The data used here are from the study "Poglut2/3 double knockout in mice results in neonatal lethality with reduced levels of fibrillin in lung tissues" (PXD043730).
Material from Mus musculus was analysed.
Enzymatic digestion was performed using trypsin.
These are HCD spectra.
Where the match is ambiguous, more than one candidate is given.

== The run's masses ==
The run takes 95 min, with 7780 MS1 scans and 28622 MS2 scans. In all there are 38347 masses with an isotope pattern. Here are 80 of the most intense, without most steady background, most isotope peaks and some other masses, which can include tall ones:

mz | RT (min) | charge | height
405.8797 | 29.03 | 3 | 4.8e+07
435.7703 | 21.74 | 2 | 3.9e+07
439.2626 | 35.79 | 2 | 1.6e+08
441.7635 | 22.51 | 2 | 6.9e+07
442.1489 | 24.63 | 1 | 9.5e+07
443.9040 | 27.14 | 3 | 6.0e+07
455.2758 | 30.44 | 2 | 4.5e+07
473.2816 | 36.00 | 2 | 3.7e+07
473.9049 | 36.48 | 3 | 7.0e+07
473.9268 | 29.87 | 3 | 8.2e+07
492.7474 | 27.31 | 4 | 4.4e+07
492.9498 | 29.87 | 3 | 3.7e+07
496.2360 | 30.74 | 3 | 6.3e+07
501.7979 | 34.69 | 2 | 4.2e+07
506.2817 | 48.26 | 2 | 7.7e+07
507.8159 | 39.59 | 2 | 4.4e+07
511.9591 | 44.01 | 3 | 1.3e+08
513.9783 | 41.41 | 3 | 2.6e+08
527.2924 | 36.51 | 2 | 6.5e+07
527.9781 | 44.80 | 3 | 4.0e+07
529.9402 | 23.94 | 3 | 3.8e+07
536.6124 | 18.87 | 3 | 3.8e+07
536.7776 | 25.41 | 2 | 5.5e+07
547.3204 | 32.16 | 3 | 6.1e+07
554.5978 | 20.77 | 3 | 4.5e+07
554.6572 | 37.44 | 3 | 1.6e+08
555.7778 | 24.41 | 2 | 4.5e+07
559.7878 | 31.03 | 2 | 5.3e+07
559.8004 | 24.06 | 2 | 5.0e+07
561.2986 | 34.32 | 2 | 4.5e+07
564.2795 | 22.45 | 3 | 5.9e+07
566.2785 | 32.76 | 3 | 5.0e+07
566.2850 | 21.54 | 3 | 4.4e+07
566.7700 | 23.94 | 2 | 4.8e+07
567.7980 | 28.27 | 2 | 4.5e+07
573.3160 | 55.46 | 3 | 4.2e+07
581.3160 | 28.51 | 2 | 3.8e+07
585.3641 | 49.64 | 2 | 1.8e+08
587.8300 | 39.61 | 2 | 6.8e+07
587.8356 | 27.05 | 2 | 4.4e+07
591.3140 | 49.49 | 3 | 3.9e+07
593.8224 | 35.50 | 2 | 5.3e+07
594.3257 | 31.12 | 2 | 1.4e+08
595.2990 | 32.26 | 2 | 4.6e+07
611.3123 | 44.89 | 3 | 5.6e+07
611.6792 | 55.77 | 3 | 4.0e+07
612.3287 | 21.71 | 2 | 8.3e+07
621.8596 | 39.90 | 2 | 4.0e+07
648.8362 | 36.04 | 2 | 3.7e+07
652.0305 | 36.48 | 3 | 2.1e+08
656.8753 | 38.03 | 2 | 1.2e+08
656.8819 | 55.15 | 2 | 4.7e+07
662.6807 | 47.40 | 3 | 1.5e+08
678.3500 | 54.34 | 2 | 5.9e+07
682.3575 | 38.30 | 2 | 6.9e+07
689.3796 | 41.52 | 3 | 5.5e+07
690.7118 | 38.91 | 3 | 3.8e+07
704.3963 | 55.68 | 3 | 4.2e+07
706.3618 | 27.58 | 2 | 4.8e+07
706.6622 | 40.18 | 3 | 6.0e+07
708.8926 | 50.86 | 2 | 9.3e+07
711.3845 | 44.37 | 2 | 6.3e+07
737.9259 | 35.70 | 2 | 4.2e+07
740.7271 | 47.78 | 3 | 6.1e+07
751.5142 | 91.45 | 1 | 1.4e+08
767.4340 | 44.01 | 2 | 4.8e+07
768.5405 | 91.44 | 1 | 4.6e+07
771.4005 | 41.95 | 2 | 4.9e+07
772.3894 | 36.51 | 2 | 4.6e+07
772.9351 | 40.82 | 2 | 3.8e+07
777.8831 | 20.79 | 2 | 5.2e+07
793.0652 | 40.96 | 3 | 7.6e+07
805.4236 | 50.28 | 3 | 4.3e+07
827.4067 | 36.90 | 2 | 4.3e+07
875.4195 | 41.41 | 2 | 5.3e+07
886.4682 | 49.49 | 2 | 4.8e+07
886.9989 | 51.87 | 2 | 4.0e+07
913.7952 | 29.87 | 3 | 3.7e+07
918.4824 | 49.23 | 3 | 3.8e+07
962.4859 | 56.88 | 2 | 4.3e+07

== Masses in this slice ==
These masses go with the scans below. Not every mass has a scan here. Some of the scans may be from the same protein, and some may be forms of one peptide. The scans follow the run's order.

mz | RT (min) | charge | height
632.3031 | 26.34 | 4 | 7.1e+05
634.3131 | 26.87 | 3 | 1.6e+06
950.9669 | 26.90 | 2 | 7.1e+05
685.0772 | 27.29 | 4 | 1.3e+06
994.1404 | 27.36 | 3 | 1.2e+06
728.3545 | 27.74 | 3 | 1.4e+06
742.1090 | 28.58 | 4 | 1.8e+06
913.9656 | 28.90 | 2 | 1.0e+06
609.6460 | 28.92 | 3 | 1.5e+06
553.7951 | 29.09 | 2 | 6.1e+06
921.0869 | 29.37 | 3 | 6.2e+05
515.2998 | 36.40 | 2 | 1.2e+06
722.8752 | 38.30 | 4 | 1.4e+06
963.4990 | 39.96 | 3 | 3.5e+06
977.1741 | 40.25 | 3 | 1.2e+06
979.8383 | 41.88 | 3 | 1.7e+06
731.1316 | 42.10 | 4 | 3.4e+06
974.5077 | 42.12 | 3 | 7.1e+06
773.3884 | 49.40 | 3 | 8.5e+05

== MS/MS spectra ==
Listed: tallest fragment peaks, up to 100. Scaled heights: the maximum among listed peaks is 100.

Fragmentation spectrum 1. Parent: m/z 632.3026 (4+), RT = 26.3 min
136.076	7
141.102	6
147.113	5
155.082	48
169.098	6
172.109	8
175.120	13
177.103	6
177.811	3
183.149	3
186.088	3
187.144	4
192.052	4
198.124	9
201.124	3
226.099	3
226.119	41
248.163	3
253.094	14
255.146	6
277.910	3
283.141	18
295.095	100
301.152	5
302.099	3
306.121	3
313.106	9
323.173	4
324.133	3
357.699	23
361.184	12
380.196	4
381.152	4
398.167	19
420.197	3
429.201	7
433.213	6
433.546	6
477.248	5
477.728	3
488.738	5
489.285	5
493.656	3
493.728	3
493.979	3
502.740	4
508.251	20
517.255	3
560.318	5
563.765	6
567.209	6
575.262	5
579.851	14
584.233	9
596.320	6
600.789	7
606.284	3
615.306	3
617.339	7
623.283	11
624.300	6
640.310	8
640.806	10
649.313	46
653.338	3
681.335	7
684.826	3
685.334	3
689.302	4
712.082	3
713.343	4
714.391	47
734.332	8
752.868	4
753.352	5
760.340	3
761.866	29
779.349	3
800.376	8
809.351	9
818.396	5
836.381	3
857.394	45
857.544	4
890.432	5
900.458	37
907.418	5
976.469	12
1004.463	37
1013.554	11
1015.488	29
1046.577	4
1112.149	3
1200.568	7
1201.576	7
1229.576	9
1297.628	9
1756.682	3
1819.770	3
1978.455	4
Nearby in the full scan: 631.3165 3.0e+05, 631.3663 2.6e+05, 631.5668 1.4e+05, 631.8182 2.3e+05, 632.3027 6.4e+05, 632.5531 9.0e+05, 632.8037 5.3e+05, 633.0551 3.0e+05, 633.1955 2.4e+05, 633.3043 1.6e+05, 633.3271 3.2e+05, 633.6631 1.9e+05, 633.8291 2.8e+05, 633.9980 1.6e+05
Sequences that fit:
  GEHGPPGPAGFPGAPGQN[+0.9840]GEPGAKGER 99%
Source protein: Collagen alpha-1(III) chain (Col3a1, P08121)
Interpreted peaks: 155.082 (internal-GP); 714.391 (y7+); 649.313 (y13++); 857.394 (b10+); 226.119 (internal-GPA); 1004.463 (b11+); 900.458 (y9+); 761.866 (y16++); 1015.488 (y10+); 357.699 (y7++); 508.251 (y10++); 398.167 (internal-PGQN[+0.9840]); 283.141 (internal-PGQ); 175.120 (y1+); 361.184 (y3+); 976.469 (y21++); 640.806 (y13-NH3++); 1229.576 (b14+); 1297.628 (y13+); 584.233 (internal-PGQN[+0.9840]GE); 640.310 (y13-H2O++); 800.376 (b9+); 429.201 (b10++); 600.789 (y12++); 617.339 (y6+); 1201.576 (a14+); 1200.568 (y12+); 141.102 (internal-PA-CO); 563.765 (y11-NH3++); 433.546 (y13+++ isotope); 433.213 (y13+++); 169.098 (internal-PA); 477.248 (internal-PPGPAG); 575.262 (b6+); 489.285 (y4+); 890.432 (y19-H2O++); 753.352 (y16-NH3++); 560.318 (y5+); 713.343 (y15++); 381.152 (b4+); 752.868 (y16-H2O++); 323.173 (internal-PGPA); 380.196 (internal-PGPAG); 502.740 (b11++); 606.284 (b14-H2O++); 493.728 (b11-H2O++); 420.197 (b10-H2O++); 306.121 (b3-H2O+); 685.334 (y14++ isotope); 324.133 (b3+); 302.099 (internal-N[+0.9840]GE); 684.826 (y14++); 186.088 (internal-GQ)

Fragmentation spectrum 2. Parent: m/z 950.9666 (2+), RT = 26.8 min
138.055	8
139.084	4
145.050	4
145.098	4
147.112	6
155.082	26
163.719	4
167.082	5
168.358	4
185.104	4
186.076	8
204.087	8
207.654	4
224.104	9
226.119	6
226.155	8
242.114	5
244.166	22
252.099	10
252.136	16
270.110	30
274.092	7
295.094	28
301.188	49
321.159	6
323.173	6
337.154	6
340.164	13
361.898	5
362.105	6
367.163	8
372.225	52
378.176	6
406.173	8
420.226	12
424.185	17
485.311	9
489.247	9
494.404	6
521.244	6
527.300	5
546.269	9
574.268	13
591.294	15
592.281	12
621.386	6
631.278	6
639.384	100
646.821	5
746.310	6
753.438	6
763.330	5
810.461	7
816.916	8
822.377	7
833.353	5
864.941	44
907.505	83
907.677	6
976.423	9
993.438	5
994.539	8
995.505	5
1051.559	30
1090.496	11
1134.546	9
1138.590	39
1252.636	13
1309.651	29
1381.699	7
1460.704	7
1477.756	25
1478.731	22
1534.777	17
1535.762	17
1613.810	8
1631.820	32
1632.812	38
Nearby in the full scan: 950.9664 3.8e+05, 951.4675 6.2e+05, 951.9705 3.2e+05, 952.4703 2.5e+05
Sequences that fit:
  DGPPGPAGNSGSPGNPGIAGPK 99%
Source protein: Collagen alpha-1(III) chain (Col3a1, P08121)
Interpreted peaks: 639.384 (y7+); 907.505 (y10+); 372.225 (y4+); 301.188 (y3+); 864.941 (y20++); 1138.590 (y13+); 1632.812 (y19+ isotope); 1631.820 (y19+); 1051.559 (y12+); 270.110 (b3+); 1309.651 (y15+); 155.082 (internal-GP); 1477.756 (y17+); 244.166 (y2+); 424.185 (b5+); 1534.777 (y18+); 252.136 (internal-GPP); 574.268 (b7-H2O+); 340.164 (internal-PAGN); 1252.636 (y14+); 420.226 (internal-PPGPA); 592.281 (b7+); 252.099 (b3-H2O+); 485.311 (y5+); 976.423 (b12-H2O+); 406.173 (b5-H2O+); 1613.810 (y19-H2O+); 367.163 (b4+); 994.539 (y11+); 226.155 (y2-H2O+); 1460.704 (y17-NH3+); 810.461 (y9+); 746.310 (b9-NH3+); 147.112 (y1+); 226.119 (internal-GPA); 323.173 (internal-PGPA); 753.438 (y8+); 521.244 (b6+); 646.821 (y15-NH3++); 242.114 (a3+); 763.330 (b9+); 833.353 (b10-NH3+)

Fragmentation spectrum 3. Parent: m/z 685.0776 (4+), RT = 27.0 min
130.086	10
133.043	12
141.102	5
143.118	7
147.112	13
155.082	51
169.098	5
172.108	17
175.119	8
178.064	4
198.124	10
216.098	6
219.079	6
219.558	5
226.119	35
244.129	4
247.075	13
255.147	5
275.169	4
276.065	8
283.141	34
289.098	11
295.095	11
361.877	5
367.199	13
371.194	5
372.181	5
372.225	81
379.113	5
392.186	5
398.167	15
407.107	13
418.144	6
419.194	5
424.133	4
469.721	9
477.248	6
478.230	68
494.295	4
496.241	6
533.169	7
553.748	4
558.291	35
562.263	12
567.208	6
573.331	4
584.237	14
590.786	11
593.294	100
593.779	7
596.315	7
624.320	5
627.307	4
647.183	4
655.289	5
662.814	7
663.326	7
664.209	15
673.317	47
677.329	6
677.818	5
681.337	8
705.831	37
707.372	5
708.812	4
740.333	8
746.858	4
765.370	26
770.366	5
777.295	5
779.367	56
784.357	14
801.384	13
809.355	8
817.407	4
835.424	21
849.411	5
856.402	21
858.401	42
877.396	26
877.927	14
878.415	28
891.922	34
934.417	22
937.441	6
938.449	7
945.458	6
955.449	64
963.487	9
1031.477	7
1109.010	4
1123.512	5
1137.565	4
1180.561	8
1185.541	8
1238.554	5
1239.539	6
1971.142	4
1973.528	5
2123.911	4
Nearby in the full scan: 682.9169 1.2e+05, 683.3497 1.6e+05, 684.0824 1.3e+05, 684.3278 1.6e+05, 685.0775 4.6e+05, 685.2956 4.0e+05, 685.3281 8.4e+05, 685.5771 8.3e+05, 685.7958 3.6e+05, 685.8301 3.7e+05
Sequences that fit:
  GGPGERGEHGPPGPAGFPGAPGQN[+0.9840]GEPGAK 99%
Source protein: Collagen alpha-1(III) chain (Col3a1, P08121)
Interpreted peaks: 372.225 (y4+); 478.230 (y10++); 955.449 (y10+); 779.367 (b17++); 155.082 (internal-GP); 673.317 (y7+); 858.401 (y9+); 705.831 (b16++); 226.119 (internal-GPA); 558.291 (y6+); 891.922 (b20++); 283.141 (internal-PGQ); 877.396 (b9+); 934.417 (b10+); 856.402 (b19++); 398.167 (b5+); 584.237 (internal-PGQN[+0.9840]GE); 784.357 (y8-NH3+); 147.112 (y1+); 801.384 (y8+); 590.786 (y13++); 130.086 (y1-NH3+); 469.721 (y10-NH3++); 740.333 (b8+); 1185.541 (b13+); 1180.561 (y13+); 1031.477 (b11+); 938.449 (y10-H2O+ isotope); 937.441 (y10-H2O+); 477.248 (internal-PPGPAG); 677.329 (b15++); 141.102 (internal-PA-CO); 770.366 (b17-H2O++); 392.186 (y8-H2O++); 169.098 (internal-PA); 627.307 (b21+++); 275.169 (y3+)

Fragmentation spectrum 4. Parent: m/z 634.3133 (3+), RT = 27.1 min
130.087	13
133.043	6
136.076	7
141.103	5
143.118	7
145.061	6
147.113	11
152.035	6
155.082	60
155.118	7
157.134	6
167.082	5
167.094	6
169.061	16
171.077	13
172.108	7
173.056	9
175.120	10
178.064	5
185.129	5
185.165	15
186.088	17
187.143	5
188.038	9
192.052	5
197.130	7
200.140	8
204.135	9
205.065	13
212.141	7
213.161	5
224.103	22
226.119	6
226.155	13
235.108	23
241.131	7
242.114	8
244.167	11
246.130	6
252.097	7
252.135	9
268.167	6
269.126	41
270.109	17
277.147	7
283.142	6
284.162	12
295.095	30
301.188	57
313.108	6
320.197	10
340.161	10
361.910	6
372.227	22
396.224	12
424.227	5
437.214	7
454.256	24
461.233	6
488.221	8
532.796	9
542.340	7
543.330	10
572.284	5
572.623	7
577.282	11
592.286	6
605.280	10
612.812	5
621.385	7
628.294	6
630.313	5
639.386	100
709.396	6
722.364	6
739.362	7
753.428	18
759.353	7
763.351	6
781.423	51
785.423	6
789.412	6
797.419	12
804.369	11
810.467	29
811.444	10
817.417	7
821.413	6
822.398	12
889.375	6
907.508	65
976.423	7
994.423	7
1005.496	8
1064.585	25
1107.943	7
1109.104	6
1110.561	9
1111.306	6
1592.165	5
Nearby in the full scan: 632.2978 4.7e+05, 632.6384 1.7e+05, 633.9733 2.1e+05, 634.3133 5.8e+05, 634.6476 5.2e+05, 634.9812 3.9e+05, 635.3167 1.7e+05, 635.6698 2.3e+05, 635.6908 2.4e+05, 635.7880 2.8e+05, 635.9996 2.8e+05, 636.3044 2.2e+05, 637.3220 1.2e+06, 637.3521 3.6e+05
The same neutral mass as scan 2, at another charge and at about the same time. Shared peaks include that scan's b3+, y1+, y2+, y3+, y4+, y7+, y8+ and y10+.
Sequences that fit:
  DGPPGPAGNSGSPGNPGIAGPK 99%
Source protein: Collagen alpha-1(III) chain (Col3a1, P08121)
Interpreted peaks: 639.386 (y7+); 907.508 (y10+); 301.188 (y3+); 269.126 (internal-PGN); 454.256 (y10++); 372.227 (y4+); 753.428 (y8+); 270.109 (b3+); 130.087 (y1-NH3+); 226.155 (y2-H2O+); 396.224 (internal-PGIAG); 284.162 (y3-NH3+); 147.113 (y1+); 244.167 (y2+); 340.161 (internal-PAGN); 320.197 (y7++); 252.135 (internal-GPP); 173.056 (b2+); 242.114 (a3+); 252.097 (b3-H2O+); 976.423 (b12-H2O+); 994.423 (b12+); 145.061 (a2+); 268.167 (internal-PGI); 226.119 (internal-GPA); 283.142 (internal-GPAG); 889.375 (b11-H2O+)

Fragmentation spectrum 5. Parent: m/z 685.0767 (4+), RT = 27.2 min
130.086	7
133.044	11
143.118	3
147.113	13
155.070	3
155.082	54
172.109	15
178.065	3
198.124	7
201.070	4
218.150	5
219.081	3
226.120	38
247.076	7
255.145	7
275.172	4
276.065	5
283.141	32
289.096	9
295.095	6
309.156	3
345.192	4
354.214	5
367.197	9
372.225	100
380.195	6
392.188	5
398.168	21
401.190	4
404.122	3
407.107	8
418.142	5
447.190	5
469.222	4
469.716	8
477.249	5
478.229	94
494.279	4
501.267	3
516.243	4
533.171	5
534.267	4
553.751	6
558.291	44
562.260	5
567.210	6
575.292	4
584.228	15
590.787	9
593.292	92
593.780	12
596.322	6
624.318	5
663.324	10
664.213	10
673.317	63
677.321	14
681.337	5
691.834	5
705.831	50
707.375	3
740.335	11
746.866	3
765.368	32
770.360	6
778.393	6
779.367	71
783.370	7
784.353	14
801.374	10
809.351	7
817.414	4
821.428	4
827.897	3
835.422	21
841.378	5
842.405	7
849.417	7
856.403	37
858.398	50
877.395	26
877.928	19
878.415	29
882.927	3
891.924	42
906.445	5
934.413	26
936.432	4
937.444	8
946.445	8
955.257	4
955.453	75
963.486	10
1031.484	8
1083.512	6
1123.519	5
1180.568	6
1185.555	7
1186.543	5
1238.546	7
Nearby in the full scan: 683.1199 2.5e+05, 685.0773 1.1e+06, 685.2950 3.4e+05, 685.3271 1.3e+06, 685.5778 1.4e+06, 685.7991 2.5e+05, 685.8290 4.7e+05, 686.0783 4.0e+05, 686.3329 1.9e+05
Same precursor as scan 3 and at about the same time. The peaks in common include that scan's y6+, y7+, y8+, y9+, y10+, y10++, y13+ and y13++.
Sequences that fit:
  GGPGERGEHGPPGPAGFPGAPGQN[+0.9840]GEPGAK 99%
Source protein: Collagen alpha-1(III) chain (Col3a1, P08121)
Interpreted peaks: 372.225 (y4+); 478.229 (y10++); 955.453 (y10+); 779.367 (b17++); 673.317 (y7+); 155.082 (internal-GP); 705.831 (b16++); 858.398 (y9+); 558.291 (y6+); 891.924 (b20++); 226.120 (internal-GPA); 856.403 (b19++); 283.141 (internal-PGQ); 877.395 (b9+); 934.413 (b10+); 398.168 (b5+); 677.321 (b15++); 784.353 (y8-NH3+); 147.113 (y1+); 740.335 (b8+); 801.374 (y8+); 590.787 (y13++); 469.716 (y10-NH3++); 937.444 (y10-H2O+); 130.086 (y1-NH3+); 783.370 (y8-H2O+); 1083.512 (y12+); 380.195 (internal-PGPAG); 1180.568 (y13+); 770.360 (b17-H2O++); 354.214 (y4-H2O+); 392.188 (y8-H2O++); 841.378 (y9-NH3+); 218.150 (y2+); 477.249 (internal-PPGPAG); 275.172 (y3+); 401.190 (y8++); 469.222 (y10-H2O++); 516.243 (b11++); 501.267 (y5+); 827.897 (b18++); 309.156 (internal-GPPG)

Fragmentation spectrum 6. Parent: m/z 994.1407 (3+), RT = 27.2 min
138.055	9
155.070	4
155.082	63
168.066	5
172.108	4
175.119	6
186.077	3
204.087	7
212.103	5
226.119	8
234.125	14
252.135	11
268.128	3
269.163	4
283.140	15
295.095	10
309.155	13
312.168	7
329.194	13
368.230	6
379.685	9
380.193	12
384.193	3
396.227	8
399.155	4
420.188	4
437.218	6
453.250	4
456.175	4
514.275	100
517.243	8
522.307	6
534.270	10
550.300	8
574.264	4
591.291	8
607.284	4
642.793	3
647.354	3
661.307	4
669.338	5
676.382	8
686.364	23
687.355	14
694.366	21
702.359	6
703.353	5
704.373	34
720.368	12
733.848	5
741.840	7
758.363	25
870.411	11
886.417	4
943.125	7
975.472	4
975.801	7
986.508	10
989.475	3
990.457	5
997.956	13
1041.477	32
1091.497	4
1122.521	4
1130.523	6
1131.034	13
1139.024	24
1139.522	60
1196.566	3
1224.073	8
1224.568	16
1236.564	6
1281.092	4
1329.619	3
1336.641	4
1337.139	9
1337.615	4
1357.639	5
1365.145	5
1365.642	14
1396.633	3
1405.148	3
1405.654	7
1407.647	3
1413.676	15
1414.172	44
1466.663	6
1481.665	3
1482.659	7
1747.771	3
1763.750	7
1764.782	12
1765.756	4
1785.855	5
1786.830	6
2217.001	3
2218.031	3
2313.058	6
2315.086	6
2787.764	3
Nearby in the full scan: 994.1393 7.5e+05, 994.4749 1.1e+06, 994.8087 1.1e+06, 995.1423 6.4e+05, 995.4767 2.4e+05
Sequences that fit:
  GPPGPQGLPGQPGTAGEP[+15.9949]GRDGNPGSDGQPGR 25%
  GPPGPQGLPGQP[+15.9949]GTAGEPGRDGNPGSDGQPGR 10%
  something unlisted 65%
The doubt is over which residue is modified.
Source protein: Collagen alpha-1(III) chain (Col3a1, P08121), if the peptide is right
Interpreted peaks, taking the likeliest candidate: 514.275 (y5+); 155.082 (b2+); 1139.522 (y24++ isotope); 1414.172 (y30++ isotope); 704.373 (b8+); 1041.477 (y11+); 1139.024 (y24++); 686.364 (b8-H2O+); 1224.568 (y26++ isotope); 1413.676 (y30++); 283.140 (internal-GPQ); 1365.642 (y29++ isotope); 234.125 (b3-H2O+); 687.355 (b8-NH3+); 329.194 (y3+); 997.956 (y21++); 309.155 (b4+); 380.193 (internal-PGPQ); 870.411 (y9+); 252.135 (b3+); 534.270 (b6+); 986.508 (b11+); 1337.139 (y28++ isotope); 226.119 (internal-PQ); 591.291 (b7+); 396.227 (internal-PQGL); 550.300 (internal-PGPQGL); 517.243 (b6-NH3+); 1224.073 (y26++); 676.382 (a8+); 312.168 (y3-NH3+); 1405.654 (y30-NH3++ isotope); 1482.659 (y15+); 741.840 (y15++); 175.119 (y1+); 437.218 (internal-PGPQG); 990.457 (b22-NH3++); 212.103 (internal-NP); 1365.145 (y29++); 574.264 (b7-NH3+); 1336.641 (y28++); 1405.148 (y30-NH3++)

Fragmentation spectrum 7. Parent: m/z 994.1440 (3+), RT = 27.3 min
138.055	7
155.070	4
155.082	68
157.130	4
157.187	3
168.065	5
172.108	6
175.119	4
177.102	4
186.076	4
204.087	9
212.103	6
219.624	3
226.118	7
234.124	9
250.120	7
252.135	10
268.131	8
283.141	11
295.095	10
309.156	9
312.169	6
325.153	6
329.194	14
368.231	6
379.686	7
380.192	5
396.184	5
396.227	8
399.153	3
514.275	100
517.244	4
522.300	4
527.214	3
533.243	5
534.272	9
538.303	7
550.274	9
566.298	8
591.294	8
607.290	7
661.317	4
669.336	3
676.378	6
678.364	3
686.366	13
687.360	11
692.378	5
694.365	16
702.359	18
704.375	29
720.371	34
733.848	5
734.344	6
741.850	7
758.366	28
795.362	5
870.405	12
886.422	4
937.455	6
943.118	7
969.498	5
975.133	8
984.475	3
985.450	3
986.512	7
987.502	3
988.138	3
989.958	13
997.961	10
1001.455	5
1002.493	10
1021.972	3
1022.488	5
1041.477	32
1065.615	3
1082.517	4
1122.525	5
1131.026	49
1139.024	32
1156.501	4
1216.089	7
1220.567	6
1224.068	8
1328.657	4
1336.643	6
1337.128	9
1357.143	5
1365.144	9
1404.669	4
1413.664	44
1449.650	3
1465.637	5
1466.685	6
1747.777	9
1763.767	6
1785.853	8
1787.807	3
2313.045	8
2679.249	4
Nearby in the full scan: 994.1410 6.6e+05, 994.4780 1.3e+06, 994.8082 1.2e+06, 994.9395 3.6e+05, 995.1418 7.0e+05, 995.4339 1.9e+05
Sequences that fit: unidentified

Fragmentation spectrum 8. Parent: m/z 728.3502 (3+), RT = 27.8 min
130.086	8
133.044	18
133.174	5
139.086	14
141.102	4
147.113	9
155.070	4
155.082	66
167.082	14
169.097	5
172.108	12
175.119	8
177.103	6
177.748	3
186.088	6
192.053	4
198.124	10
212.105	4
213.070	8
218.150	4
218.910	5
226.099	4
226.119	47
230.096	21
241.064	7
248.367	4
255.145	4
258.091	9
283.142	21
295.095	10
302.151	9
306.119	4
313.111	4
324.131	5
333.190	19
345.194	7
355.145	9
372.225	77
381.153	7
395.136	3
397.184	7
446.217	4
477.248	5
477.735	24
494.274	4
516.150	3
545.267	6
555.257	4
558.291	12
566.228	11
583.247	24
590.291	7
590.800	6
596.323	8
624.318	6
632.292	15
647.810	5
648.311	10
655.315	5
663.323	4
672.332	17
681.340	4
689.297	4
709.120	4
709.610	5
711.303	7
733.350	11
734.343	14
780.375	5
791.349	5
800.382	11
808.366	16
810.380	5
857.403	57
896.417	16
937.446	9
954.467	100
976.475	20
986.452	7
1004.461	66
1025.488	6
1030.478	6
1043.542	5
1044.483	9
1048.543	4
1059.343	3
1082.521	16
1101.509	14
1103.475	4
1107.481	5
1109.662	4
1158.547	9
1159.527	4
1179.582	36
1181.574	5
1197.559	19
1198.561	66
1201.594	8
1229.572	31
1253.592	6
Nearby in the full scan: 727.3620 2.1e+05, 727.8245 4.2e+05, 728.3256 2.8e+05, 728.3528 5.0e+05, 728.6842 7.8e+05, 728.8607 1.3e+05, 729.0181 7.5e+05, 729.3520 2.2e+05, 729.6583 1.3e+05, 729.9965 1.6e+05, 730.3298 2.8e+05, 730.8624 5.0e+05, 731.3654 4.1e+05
Compared with scan 1, this peptide measures about 343.15 Da lighter. The peaks in common include that scan's b3+, b4+, b10+, b11+ and b14+. Shifted by that mass, divided by the ion's charge: scan 1's y10+ to 672.332 (y7+ here), y13+ to 954.467 (y10+ here), y13++ to 477.735 (y10++ here), y16++ to 590.291 (y13++ here).
Sequences that fit:
  GEHGPPGPAGFPGAPGQNGEPGAK 99%
Source protein: Collagen alpha-1(III) chain (Col3a1, P08121)
Interpreted peaks: 954.467 (y10+); 372.225 (y4+); 1004.461 (b11+); 155.082 (internal-GP); 857.403 (b10+); 226.119 (internal-GPA); 1179.582 (y13+); 1229.572 (b14+); 477.735 (y10++); 583.247 (internal-PGQNGE); 283.142 (internal-PGQ); 672.332 (y7+); 1082.521 (y12+); 1101.509 (b12+); 558.291 (y6+); 302.151 (internal-GFP); 147.113 (y1+); 1158.547 (b13+); 937.446 (y10-NH3+); 130.086 (y1-NH3+); 986.452 (b11-H2O+); 397.184 (internal-PGQN); 590.291 (y13++); 381.153 (b4+); 186.088 (internal-GQ); 169.097 (internal-PA); 477.248 (internal-PPGPAG); 655.315 (y7-NH3+); 324.131 (b3+); 218.150 (y2+); 141.102 (internal-PA-CO); 306.119 (b3-H2O+)

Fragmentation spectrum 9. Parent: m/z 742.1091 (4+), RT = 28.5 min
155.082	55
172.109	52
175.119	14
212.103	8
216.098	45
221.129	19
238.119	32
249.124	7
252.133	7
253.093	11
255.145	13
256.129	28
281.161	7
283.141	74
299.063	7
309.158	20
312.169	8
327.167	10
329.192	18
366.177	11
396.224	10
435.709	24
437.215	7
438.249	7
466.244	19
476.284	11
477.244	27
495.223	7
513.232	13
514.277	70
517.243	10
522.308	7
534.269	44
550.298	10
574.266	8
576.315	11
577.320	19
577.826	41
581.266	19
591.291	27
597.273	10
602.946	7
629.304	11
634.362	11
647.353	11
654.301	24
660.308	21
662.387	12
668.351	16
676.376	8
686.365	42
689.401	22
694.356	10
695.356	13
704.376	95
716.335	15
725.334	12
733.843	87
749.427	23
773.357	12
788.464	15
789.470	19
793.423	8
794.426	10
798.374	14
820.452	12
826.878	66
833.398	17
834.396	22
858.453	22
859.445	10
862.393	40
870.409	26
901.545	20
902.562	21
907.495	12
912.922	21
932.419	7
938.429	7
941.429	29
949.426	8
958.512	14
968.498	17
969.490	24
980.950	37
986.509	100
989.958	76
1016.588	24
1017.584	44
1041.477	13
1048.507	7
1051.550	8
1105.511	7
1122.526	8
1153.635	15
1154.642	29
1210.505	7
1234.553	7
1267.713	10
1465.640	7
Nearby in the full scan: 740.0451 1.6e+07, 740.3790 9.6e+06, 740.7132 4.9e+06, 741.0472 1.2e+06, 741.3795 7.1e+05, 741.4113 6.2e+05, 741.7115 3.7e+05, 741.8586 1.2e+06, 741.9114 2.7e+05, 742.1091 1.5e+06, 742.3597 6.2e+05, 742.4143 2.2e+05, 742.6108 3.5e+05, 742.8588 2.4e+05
Sequences that fit:
  GPPGPQGLPGQPGTAGEPGRDGNPGSDGQPGR at M+1 98%
Source protein: Collagen alpha-1(III) chain (Col3a1, P08121)
Interpreted peaks: 986.509 (b11+); 704.376 (b8+); 733.843 (y15++); 989.958 (y21++); 283.141 (internal-GPQ); 514.277 (y5+); 826.878 (y17++); 155.082 (b2+); 534.269 (b6+); 686.365 (b8-H2O+); 862.393 (y18++); 980.950 (y21-H2O++); 238.119 (internal-PGT-H2O); 941.429 (y20++); 256.129 (internal-PGT); 591.291 (b7+); 477.244 (internal-PPGPQ); 870.409 (y9+); 435.709 (y9++); 969.490 (b11-NH3+); 858.453 (b10+); 912.922 (y19++); 660.308 (y21+++); 309.158 (b4+); 329.192 (y3+); 968.498 (b11-H2O+); 716.335 (y7+); 175.119 (y1+); 798.374 (y16++); 958.512 (a11+); 513.232 (internal-PGTAGE); 1041.477 (y11+); 773.357 (y8+); 725.334 (y15-NH3++); 629.304 (y6+); 550.298 (internal-PGPQGL); 597.273 (internal-PGRDGN); 327.167 (internal-PGTA); 396.224 (internal-PQGL); 517.243 (b6-NH3+); 212.103 (internal-NP); 574.266 (b7-NH3+); 312.169 (y3-NH3+); 676.376 (a8+); 281.161 (a4+); 252.133 (b3+); 437.215 (internal-PGPQG); 932.419 (y20-H2O++)

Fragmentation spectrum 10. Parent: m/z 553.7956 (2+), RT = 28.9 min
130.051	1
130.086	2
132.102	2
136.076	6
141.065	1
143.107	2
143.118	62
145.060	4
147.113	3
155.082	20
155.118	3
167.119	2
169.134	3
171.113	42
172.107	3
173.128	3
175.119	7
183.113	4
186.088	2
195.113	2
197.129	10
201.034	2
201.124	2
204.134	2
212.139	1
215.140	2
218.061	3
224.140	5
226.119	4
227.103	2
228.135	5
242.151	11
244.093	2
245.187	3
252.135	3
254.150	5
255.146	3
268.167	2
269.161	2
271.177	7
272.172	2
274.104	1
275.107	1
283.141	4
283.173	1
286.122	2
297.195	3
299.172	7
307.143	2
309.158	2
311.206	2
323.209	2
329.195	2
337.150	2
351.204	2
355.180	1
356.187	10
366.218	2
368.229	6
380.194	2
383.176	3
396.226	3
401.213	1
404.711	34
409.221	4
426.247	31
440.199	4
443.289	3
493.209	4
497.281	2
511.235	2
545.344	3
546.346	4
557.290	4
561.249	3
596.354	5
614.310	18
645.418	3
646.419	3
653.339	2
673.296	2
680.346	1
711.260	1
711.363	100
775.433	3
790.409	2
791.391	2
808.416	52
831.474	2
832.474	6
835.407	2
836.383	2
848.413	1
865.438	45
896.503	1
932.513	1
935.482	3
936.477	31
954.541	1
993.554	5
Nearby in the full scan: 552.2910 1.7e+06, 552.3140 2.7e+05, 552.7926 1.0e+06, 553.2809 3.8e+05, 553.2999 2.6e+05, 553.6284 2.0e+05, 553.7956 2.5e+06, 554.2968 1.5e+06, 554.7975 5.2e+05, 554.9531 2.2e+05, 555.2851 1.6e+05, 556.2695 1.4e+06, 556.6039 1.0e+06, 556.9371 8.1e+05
Sequences that fit:
  GLAGPPGMPGPR 99%
Source protein: Collagen alpha-1(III) chain (Col3a1, P08121)
Interpreted peaks: 711.363 (y7+); 143.118 (a2+); 808.416 (y8+); 865.438 (y9+); 171.113 (b2+); 404.711 (y8++); 936.477 (y10+); 426.247 (y4+); 155.082 (internal-GP); 614.310 (y6+); 242.151 (b3+); 356.187 (y7++); 175.119 (y1+); 271.177 (a4+); 299.172 (b4+); 368.229 (a5+); 224.140 (b3-H2O+); 557.290 (y5+); 409.221 (y4-NH3+); 226.119 (internal-AGP); 440.199 (internal-PGMPG); 252.135 (internal-GPP); 255.146 (y2-NH3+); 396.226 (b5+); 383.176 (internal-PPGM); 195.113 (internal-PP); 286.122 (internal-PGM); 791.391 (y8-NH3+); 272.172 (y2+); 309.158 (internal-GPPG); 329.195 (y3+); 167.119 (internal-PP-CO); 848.413 (y9-NH3+)

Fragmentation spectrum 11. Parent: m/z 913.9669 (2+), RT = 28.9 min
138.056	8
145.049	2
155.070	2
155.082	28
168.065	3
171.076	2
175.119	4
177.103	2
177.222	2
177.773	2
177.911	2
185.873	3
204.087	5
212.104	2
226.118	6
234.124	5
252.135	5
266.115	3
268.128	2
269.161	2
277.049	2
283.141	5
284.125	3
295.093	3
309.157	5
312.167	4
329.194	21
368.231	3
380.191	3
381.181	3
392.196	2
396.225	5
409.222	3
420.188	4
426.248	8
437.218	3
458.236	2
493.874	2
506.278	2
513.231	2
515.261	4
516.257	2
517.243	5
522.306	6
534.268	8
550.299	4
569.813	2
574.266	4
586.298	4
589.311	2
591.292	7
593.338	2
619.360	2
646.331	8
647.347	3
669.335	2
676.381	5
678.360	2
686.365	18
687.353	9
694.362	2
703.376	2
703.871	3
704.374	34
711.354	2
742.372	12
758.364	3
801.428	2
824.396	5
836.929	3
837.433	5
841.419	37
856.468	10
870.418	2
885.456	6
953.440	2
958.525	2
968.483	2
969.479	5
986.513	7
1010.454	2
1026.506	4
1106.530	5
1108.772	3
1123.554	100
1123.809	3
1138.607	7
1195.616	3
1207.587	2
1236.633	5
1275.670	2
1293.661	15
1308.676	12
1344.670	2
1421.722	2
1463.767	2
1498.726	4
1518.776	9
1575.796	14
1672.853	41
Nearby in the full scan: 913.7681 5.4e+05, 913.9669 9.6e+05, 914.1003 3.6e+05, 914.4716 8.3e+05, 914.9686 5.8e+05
Sequences that fit:
  GPPGPQGLPGQPGTAGEPGR 99%
Source protein: Collagen alpha-1(III) chain (Col3a1, P08121)
Interpreted peaks: 1123.554 (y12+); 1672.853 (y18+); 841.419 (y9+); 704.374 (b8+); 155.082 (b2+); 329.194 (y3+); 686.365 (b8-H2O+); 1293.661 (y14+); 1575.796 (y17+); 1518.776 (y16+); 687.353 (y7+); 534.268 (b6+); 986.513 (b11+); 591.292 (b7+); 226.118 (internal-PQ); 885.456 (y19++); 969.479 (y10+); 252.135 (b3+); 283.141 (internal-GPQ); 676.381 (a8+); 1236.633 (y13+); 824.396 (y9-NH3+); 396.225 (internal-PQGL); 1106.530 (y12-NH3+); 234.124 (b3-H2O+); 517.243 (b6-NH3+); 309.157 (b4+); 837.433 (y18++ isotope); 550.299 (internal-PGPQGL); 574.266 (b7-NH3+); 515.261 (y5+); 312.167 (y3-NH3+); 1026.506 (y11+); 586.298 (y6+); 175.119 (y1+); 1498.726 (b17+); 437.218 (internal-PGPQG); 836.929 (y18++); 266.115 (internal-GEP-H2O); 284.125 (internal-GEP); 1421.722 (y15+); 516.257 (b6-H2O+); 458.236 (y4+); 711.354 (y15++); 506.278 (a6+); 669.335 (y7-H2O+); 801.428 (b9+); 513.231 (internal-PGTAGE)

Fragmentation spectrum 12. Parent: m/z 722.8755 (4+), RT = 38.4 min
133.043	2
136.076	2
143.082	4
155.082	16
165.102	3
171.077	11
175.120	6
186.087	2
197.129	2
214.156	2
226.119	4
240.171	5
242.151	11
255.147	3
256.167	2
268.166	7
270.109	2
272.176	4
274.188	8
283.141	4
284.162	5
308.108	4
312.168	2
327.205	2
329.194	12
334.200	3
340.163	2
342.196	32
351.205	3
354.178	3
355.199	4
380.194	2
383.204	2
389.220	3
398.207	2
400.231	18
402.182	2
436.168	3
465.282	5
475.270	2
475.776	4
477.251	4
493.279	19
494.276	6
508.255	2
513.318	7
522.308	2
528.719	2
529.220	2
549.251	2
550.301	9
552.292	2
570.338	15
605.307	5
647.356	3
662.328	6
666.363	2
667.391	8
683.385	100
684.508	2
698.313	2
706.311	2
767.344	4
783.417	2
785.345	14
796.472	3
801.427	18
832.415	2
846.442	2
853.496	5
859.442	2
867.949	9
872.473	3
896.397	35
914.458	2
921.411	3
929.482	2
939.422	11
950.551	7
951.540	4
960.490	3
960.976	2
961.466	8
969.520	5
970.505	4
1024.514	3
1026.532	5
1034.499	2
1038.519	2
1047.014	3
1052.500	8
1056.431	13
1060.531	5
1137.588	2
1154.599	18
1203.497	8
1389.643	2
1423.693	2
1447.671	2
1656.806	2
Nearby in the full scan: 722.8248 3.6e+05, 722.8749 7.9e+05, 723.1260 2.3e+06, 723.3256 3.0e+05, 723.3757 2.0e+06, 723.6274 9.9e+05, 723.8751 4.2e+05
Sequences that fit:
  GPAGPIGPPGPAGQPGDKGEGGSPGLP[+15.9949]GIAGPR 75%
  something unlisted 25%
Source protein: Collagen alpha-1(III) chain (Col3a1, P08121), if the peptide is right
Interpreted peaks: 683.385 (y7+); 342.196 (y7++); 493.279 (b6+); 801.427 (b10+); 400.231 (y4+); 1154.599 (b14+); 155.082 (b2+); 570.338 (y6+); 329.194 (y3+); 242.151 (internal-GIA); 171.077 (internal-P[+15.9949]G); 550.301 (b7+); 867.949 (y19++); 961.466 (b23-NH3++); 268.166 (internal-GPI); 950.551 (y10+); 513.318 (y5+); 175.120 (y1+); 969.520 (b12+); 853.496 (y9+); 1026.532 (b13+); 284.162 (internal-GLP[+15.9949]); 465.282 (a6+); 226.119 (b3+); 143.082 (internal-P[+15.9949]G-CO); 283.141 (b4+); 355.199 (internal-SPGL); 477.251 (internal-PPGPAG); 475.776 (y10++); 272.176 (y2+); 165.102 (y3++); 960.490 (y21++); 354.178 (internal-PAGQ); 647.356 (b8+); 1047.014 (b25++); 796.472 (y8+); 255.147 (y2-NH3+); 270.109 (internal-PGD); 398.207 (internal-PGDK); 186.087 (internal-GQ); 666.363 (y7-NH3+); 380.194 (b5+); 312.168 (y3-NH3+); 1137.588 (b14-NH3+); 1423.693 (b17+); 340.163 (internal-GQPG); 783.417 (b10-H2O+); 475.270 (b6-H2O+); 960.976 (b23-H2O++); 383.204 (y4-NH3+); 859.442 (y19-NH3++); 522.308 (a7+); 508.255 (internal-PGPAGQ)

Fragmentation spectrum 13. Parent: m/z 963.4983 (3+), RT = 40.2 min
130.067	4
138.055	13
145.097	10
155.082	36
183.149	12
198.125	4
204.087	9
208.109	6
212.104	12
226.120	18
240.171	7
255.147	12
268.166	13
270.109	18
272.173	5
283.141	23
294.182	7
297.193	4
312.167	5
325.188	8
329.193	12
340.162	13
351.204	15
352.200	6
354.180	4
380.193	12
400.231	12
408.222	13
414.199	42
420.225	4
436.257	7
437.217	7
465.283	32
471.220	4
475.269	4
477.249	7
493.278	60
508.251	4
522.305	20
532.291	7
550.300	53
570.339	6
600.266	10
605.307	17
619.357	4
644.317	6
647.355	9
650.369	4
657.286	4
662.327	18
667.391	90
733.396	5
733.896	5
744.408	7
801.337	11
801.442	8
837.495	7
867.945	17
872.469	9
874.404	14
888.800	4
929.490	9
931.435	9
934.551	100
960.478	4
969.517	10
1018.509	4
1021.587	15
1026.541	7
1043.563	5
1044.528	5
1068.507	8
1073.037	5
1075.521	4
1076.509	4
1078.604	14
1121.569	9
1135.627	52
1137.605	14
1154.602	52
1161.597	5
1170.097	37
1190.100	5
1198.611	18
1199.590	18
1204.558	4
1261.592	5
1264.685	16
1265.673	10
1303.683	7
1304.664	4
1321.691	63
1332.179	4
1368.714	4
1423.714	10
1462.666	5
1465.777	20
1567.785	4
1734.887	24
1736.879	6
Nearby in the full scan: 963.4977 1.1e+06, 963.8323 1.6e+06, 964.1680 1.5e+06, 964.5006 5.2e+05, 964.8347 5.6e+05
Sequences that fit: unassigned

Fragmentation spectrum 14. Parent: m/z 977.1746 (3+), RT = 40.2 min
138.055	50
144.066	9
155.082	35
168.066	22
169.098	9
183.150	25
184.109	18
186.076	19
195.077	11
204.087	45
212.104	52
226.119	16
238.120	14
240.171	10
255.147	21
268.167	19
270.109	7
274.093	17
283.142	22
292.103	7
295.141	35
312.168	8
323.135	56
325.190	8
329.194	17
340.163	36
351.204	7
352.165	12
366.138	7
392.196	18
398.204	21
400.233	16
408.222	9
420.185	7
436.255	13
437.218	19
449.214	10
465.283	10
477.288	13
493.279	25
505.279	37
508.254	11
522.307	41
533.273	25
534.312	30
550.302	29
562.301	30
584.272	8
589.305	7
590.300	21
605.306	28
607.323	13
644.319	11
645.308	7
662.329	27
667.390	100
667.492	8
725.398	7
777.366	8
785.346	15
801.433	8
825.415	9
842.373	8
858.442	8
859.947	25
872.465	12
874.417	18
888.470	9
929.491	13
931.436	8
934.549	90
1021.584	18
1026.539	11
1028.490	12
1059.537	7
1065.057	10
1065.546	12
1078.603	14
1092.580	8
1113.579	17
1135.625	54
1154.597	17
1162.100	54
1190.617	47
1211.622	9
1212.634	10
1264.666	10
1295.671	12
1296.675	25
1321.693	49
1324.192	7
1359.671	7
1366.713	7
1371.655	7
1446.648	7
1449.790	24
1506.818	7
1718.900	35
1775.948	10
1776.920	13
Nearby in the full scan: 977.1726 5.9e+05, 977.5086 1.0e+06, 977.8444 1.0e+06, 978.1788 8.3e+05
Sequences that fit:
  [+57.0215]-GPAGPIGPPGPAGQPGDKGEGGSPGLPGIAGPR 60%
  something unlisted 40%
Source protein: Collagen alpha-1(III) chain (Col3a1, P08121), if the peptide is right
Interpreted peaks: 667.390 (y7+); 934.549 (y10+); 1162.100 (y26++); 1135.625 (y13+); 212.104 (b2+); 1321.693 (y15+); 1190.617 (y27++); 522.307 (a6+); 340.163 (b4+); 1718.900 (y19+); 155.082 (internal-GP); 550.302 (b6+); 493.279 (internal-PAGPIG); 859.947 (y19++); 1449.790 (y16+); 283.142 (b3+); 255.147 (a3+); 398.204 (internal-PGDK); 268.167 (internal-GPI); 437.218 (b5+); 184.109 (a2+); 1021.584 (y11+); 329.194 (y3+); 1113.579 (y25++); 226.119 (internal-QP); 400.233 (y4+); 1078.603 (y12+); 607.323 (b7+); 436.255 (internal-PAGPI); 1065.546 (b13-H2O+); 1295.671 (y29++); 508.254 (internal-PGPAGQ); 1026.539 (b12+); 1264.666 (y14+); 1065.057 (y24++); 1212.634 (b14+ isotope); 1211.622 (b14+); 169.098 (internal-PA); 801.433 (b9+); 325.190 (internal-GPIG); 858.442 (b10+); 584.272 (internal-PGDKGE); 312.168 (y3-NH3+); 589.305 (b7-H2O+); 1324.192 (y30++); 270.109 (internal-PGD); 725.398 (y16++)

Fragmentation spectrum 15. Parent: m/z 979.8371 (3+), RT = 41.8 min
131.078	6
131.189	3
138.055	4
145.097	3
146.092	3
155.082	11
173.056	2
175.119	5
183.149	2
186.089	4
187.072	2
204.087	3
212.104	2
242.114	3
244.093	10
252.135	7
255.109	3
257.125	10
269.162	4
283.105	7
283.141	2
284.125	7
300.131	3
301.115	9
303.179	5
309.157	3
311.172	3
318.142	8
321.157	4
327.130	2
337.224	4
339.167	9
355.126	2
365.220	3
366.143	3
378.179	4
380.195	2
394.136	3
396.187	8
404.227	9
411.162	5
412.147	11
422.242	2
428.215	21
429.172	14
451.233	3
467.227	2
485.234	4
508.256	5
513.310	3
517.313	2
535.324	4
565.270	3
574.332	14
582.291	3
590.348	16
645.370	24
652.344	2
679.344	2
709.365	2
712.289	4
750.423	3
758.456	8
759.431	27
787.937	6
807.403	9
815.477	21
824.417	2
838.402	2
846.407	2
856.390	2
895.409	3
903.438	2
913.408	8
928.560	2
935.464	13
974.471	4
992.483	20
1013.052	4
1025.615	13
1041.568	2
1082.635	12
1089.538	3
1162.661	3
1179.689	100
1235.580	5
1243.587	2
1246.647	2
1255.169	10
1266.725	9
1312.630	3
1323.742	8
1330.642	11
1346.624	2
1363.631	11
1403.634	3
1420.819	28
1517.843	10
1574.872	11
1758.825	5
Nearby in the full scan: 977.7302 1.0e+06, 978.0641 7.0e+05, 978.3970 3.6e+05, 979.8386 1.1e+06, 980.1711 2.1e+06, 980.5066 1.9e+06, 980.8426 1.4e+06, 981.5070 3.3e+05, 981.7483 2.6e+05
Sequences that fit: unidentified

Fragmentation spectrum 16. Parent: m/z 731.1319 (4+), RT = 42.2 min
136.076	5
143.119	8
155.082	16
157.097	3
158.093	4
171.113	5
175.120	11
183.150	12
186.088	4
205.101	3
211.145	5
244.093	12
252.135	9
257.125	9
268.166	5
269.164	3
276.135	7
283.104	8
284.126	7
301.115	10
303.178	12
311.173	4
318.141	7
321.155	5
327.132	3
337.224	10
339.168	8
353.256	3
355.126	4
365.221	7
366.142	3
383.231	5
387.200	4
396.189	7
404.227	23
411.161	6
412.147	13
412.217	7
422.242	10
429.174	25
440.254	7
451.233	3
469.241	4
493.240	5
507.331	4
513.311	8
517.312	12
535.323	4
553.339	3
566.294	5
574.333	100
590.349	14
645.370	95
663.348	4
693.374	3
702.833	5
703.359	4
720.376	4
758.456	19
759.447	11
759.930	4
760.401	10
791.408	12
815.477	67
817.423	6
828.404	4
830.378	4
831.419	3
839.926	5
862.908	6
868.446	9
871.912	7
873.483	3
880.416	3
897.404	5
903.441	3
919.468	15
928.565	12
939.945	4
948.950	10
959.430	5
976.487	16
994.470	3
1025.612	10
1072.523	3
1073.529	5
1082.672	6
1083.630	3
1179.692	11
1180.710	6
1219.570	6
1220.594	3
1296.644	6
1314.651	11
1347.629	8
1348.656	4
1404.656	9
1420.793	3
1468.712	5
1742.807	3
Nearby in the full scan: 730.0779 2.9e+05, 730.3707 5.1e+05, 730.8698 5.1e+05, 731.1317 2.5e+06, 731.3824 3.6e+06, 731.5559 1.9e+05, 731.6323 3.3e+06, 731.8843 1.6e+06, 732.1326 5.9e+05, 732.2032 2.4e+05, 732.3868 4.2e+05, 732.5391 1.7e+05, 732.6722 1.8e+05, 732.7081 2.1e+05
Sequences that fit:
  GDAGQPGEKGPPGAQGPPGSPGPLGIAGLTGAR 99%
Source protein: Collagen alpha-1(III) chain (Col3a1, P08121)
Interpreted peaks: 574.333 (y6+); 645.370 (y7+); 815.477 (y9+); 429.174 (b5+); 404.227 (y4+); 758.456 (y8+); 155.082 (internal-PG); 590.349 (y13++); 412.147 (b5-NH3+); 517.312 (y5+); 183.150 (internal-PL-CO); 303.178 (y3+); 928.565 (y10+); 244.093 (b3+); 175.120 (y1+); 1179.692 (y13+); 1025.612 (y11+); 301.115 (b4+); 422.242 (internal-PGPLG); 948.950 (b22++); 252.135 (internal-GPP); 1404.656 (b16+); 257.125 (internal-AGQ); 513.311 (y11++); 283.104 (b4-H2O+); 1347.629 (b15+); 143.119 (internal-LG-CO); 339.168 (internal-PPGS); 284.126 (internal-PGE); 871.912 (b20++); 365.221 (internal-PGPL); 396.189 (internal-PGSPG); 1219.570 (b14+); 411.161 (b5-H2O+); 862.908 (b20-H2O++); 268.166 (internal-GPL); 493.240 (internal-PPGSPG); 702.833 (b16++); 211.145 (internal-PL); 897.404 (b10+); 171.113 (internal-LG); 566.294 (internal-PGEKGP); 1073.529 (b25-H2O++); 387.200 (y4-NH3+); 535.323 (internal-PGPLGI); 469.241 (internal-PGEKG); 828.404 (b19++); 158.093 (y1-NH3+); 186.088 (internal-GQ); 939.945 (b22-H2O++); 1420.793 (y16+); 994.470 (b11+); 451.233 (internal-PPGAQ); 1742.807 (b20+)

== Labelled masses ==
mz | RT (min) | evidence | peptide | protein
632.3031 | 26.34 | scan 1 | GEHGPPGPAGFPGAPGQN[+0.9840]GEPGAKGER | Col3a1
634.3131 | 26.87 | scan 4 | DGPPGPAGNSGSPGNPGIAGPK | Col3a1
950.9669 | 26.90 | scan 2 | DGPPGPAGNSGSPGNPGIAGPK | Col3a1
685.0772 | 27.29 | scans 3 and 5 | GGPGERGEHGPPGPAGFPGAPGQN[+0.9840]GEPGAK | Col3a1
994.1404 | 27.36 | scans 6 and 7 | GPPGPQGLPGQPGTAGEP[+15.9949]GRDGNPGSDGQPGR (only a guess) | Col3a1, if the peptide is right
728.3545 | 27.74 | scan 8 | GEHGPPGPAGFPGAPGQNGEPGAK | Col3a1
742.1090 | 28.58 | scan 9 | GPPGPQGLPGQPGTAGEPGRDGNPGSDGQPGR at M+1 | Col3a1
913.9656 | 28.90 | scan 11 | GPPGPQGLPGQPGTAGEPGR | Col3a1
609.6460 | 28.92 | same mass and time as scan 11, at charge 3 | GPPGPQGLPGQPGTAGEPGR | Col3a1
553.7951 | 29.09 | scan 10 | GLAGPPGMPGPR | Col3a1
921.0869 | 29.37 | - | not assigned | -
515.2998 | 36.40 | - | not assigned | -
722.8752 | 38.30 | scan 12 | GPAGPIGPPGPAGQPGDKGEGGSPGLP[+15.9949]GIAGPR (uncertain) | Col3a1, if the peptide is right
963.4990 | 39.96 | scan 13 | not assigned | -
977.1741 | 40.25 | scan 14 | [+57.0215]-GPAGPIGPPGPAGQPGDKGEGGSPGLPGIAGPR (uncertain) | Col3a1, if the peptide is right
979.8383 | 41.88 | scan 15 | not assigned | -
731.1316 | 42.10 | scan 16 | GDAGQPGEKGPPGAQGPPGSPGPLGIAGLTGAR | Col3a1
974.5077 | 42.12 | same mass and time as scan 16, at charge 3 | GDAGQPGEKGPPGAQGPPGSPGPLGIAGLTGAR | Col3a1
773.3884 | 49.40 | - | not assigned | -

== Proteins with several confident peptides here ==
- Scans 1, 2, 3, 4, 5, 8, 9, 10, 11 and 16: 8 peptides of Collagen alpha-1(III) chain (Col3a1, P08121). These scans cover residues 794-826, 901-967 and 992-1023 of its 1464 residues. Scans 6, 12 and 14 may belong here too.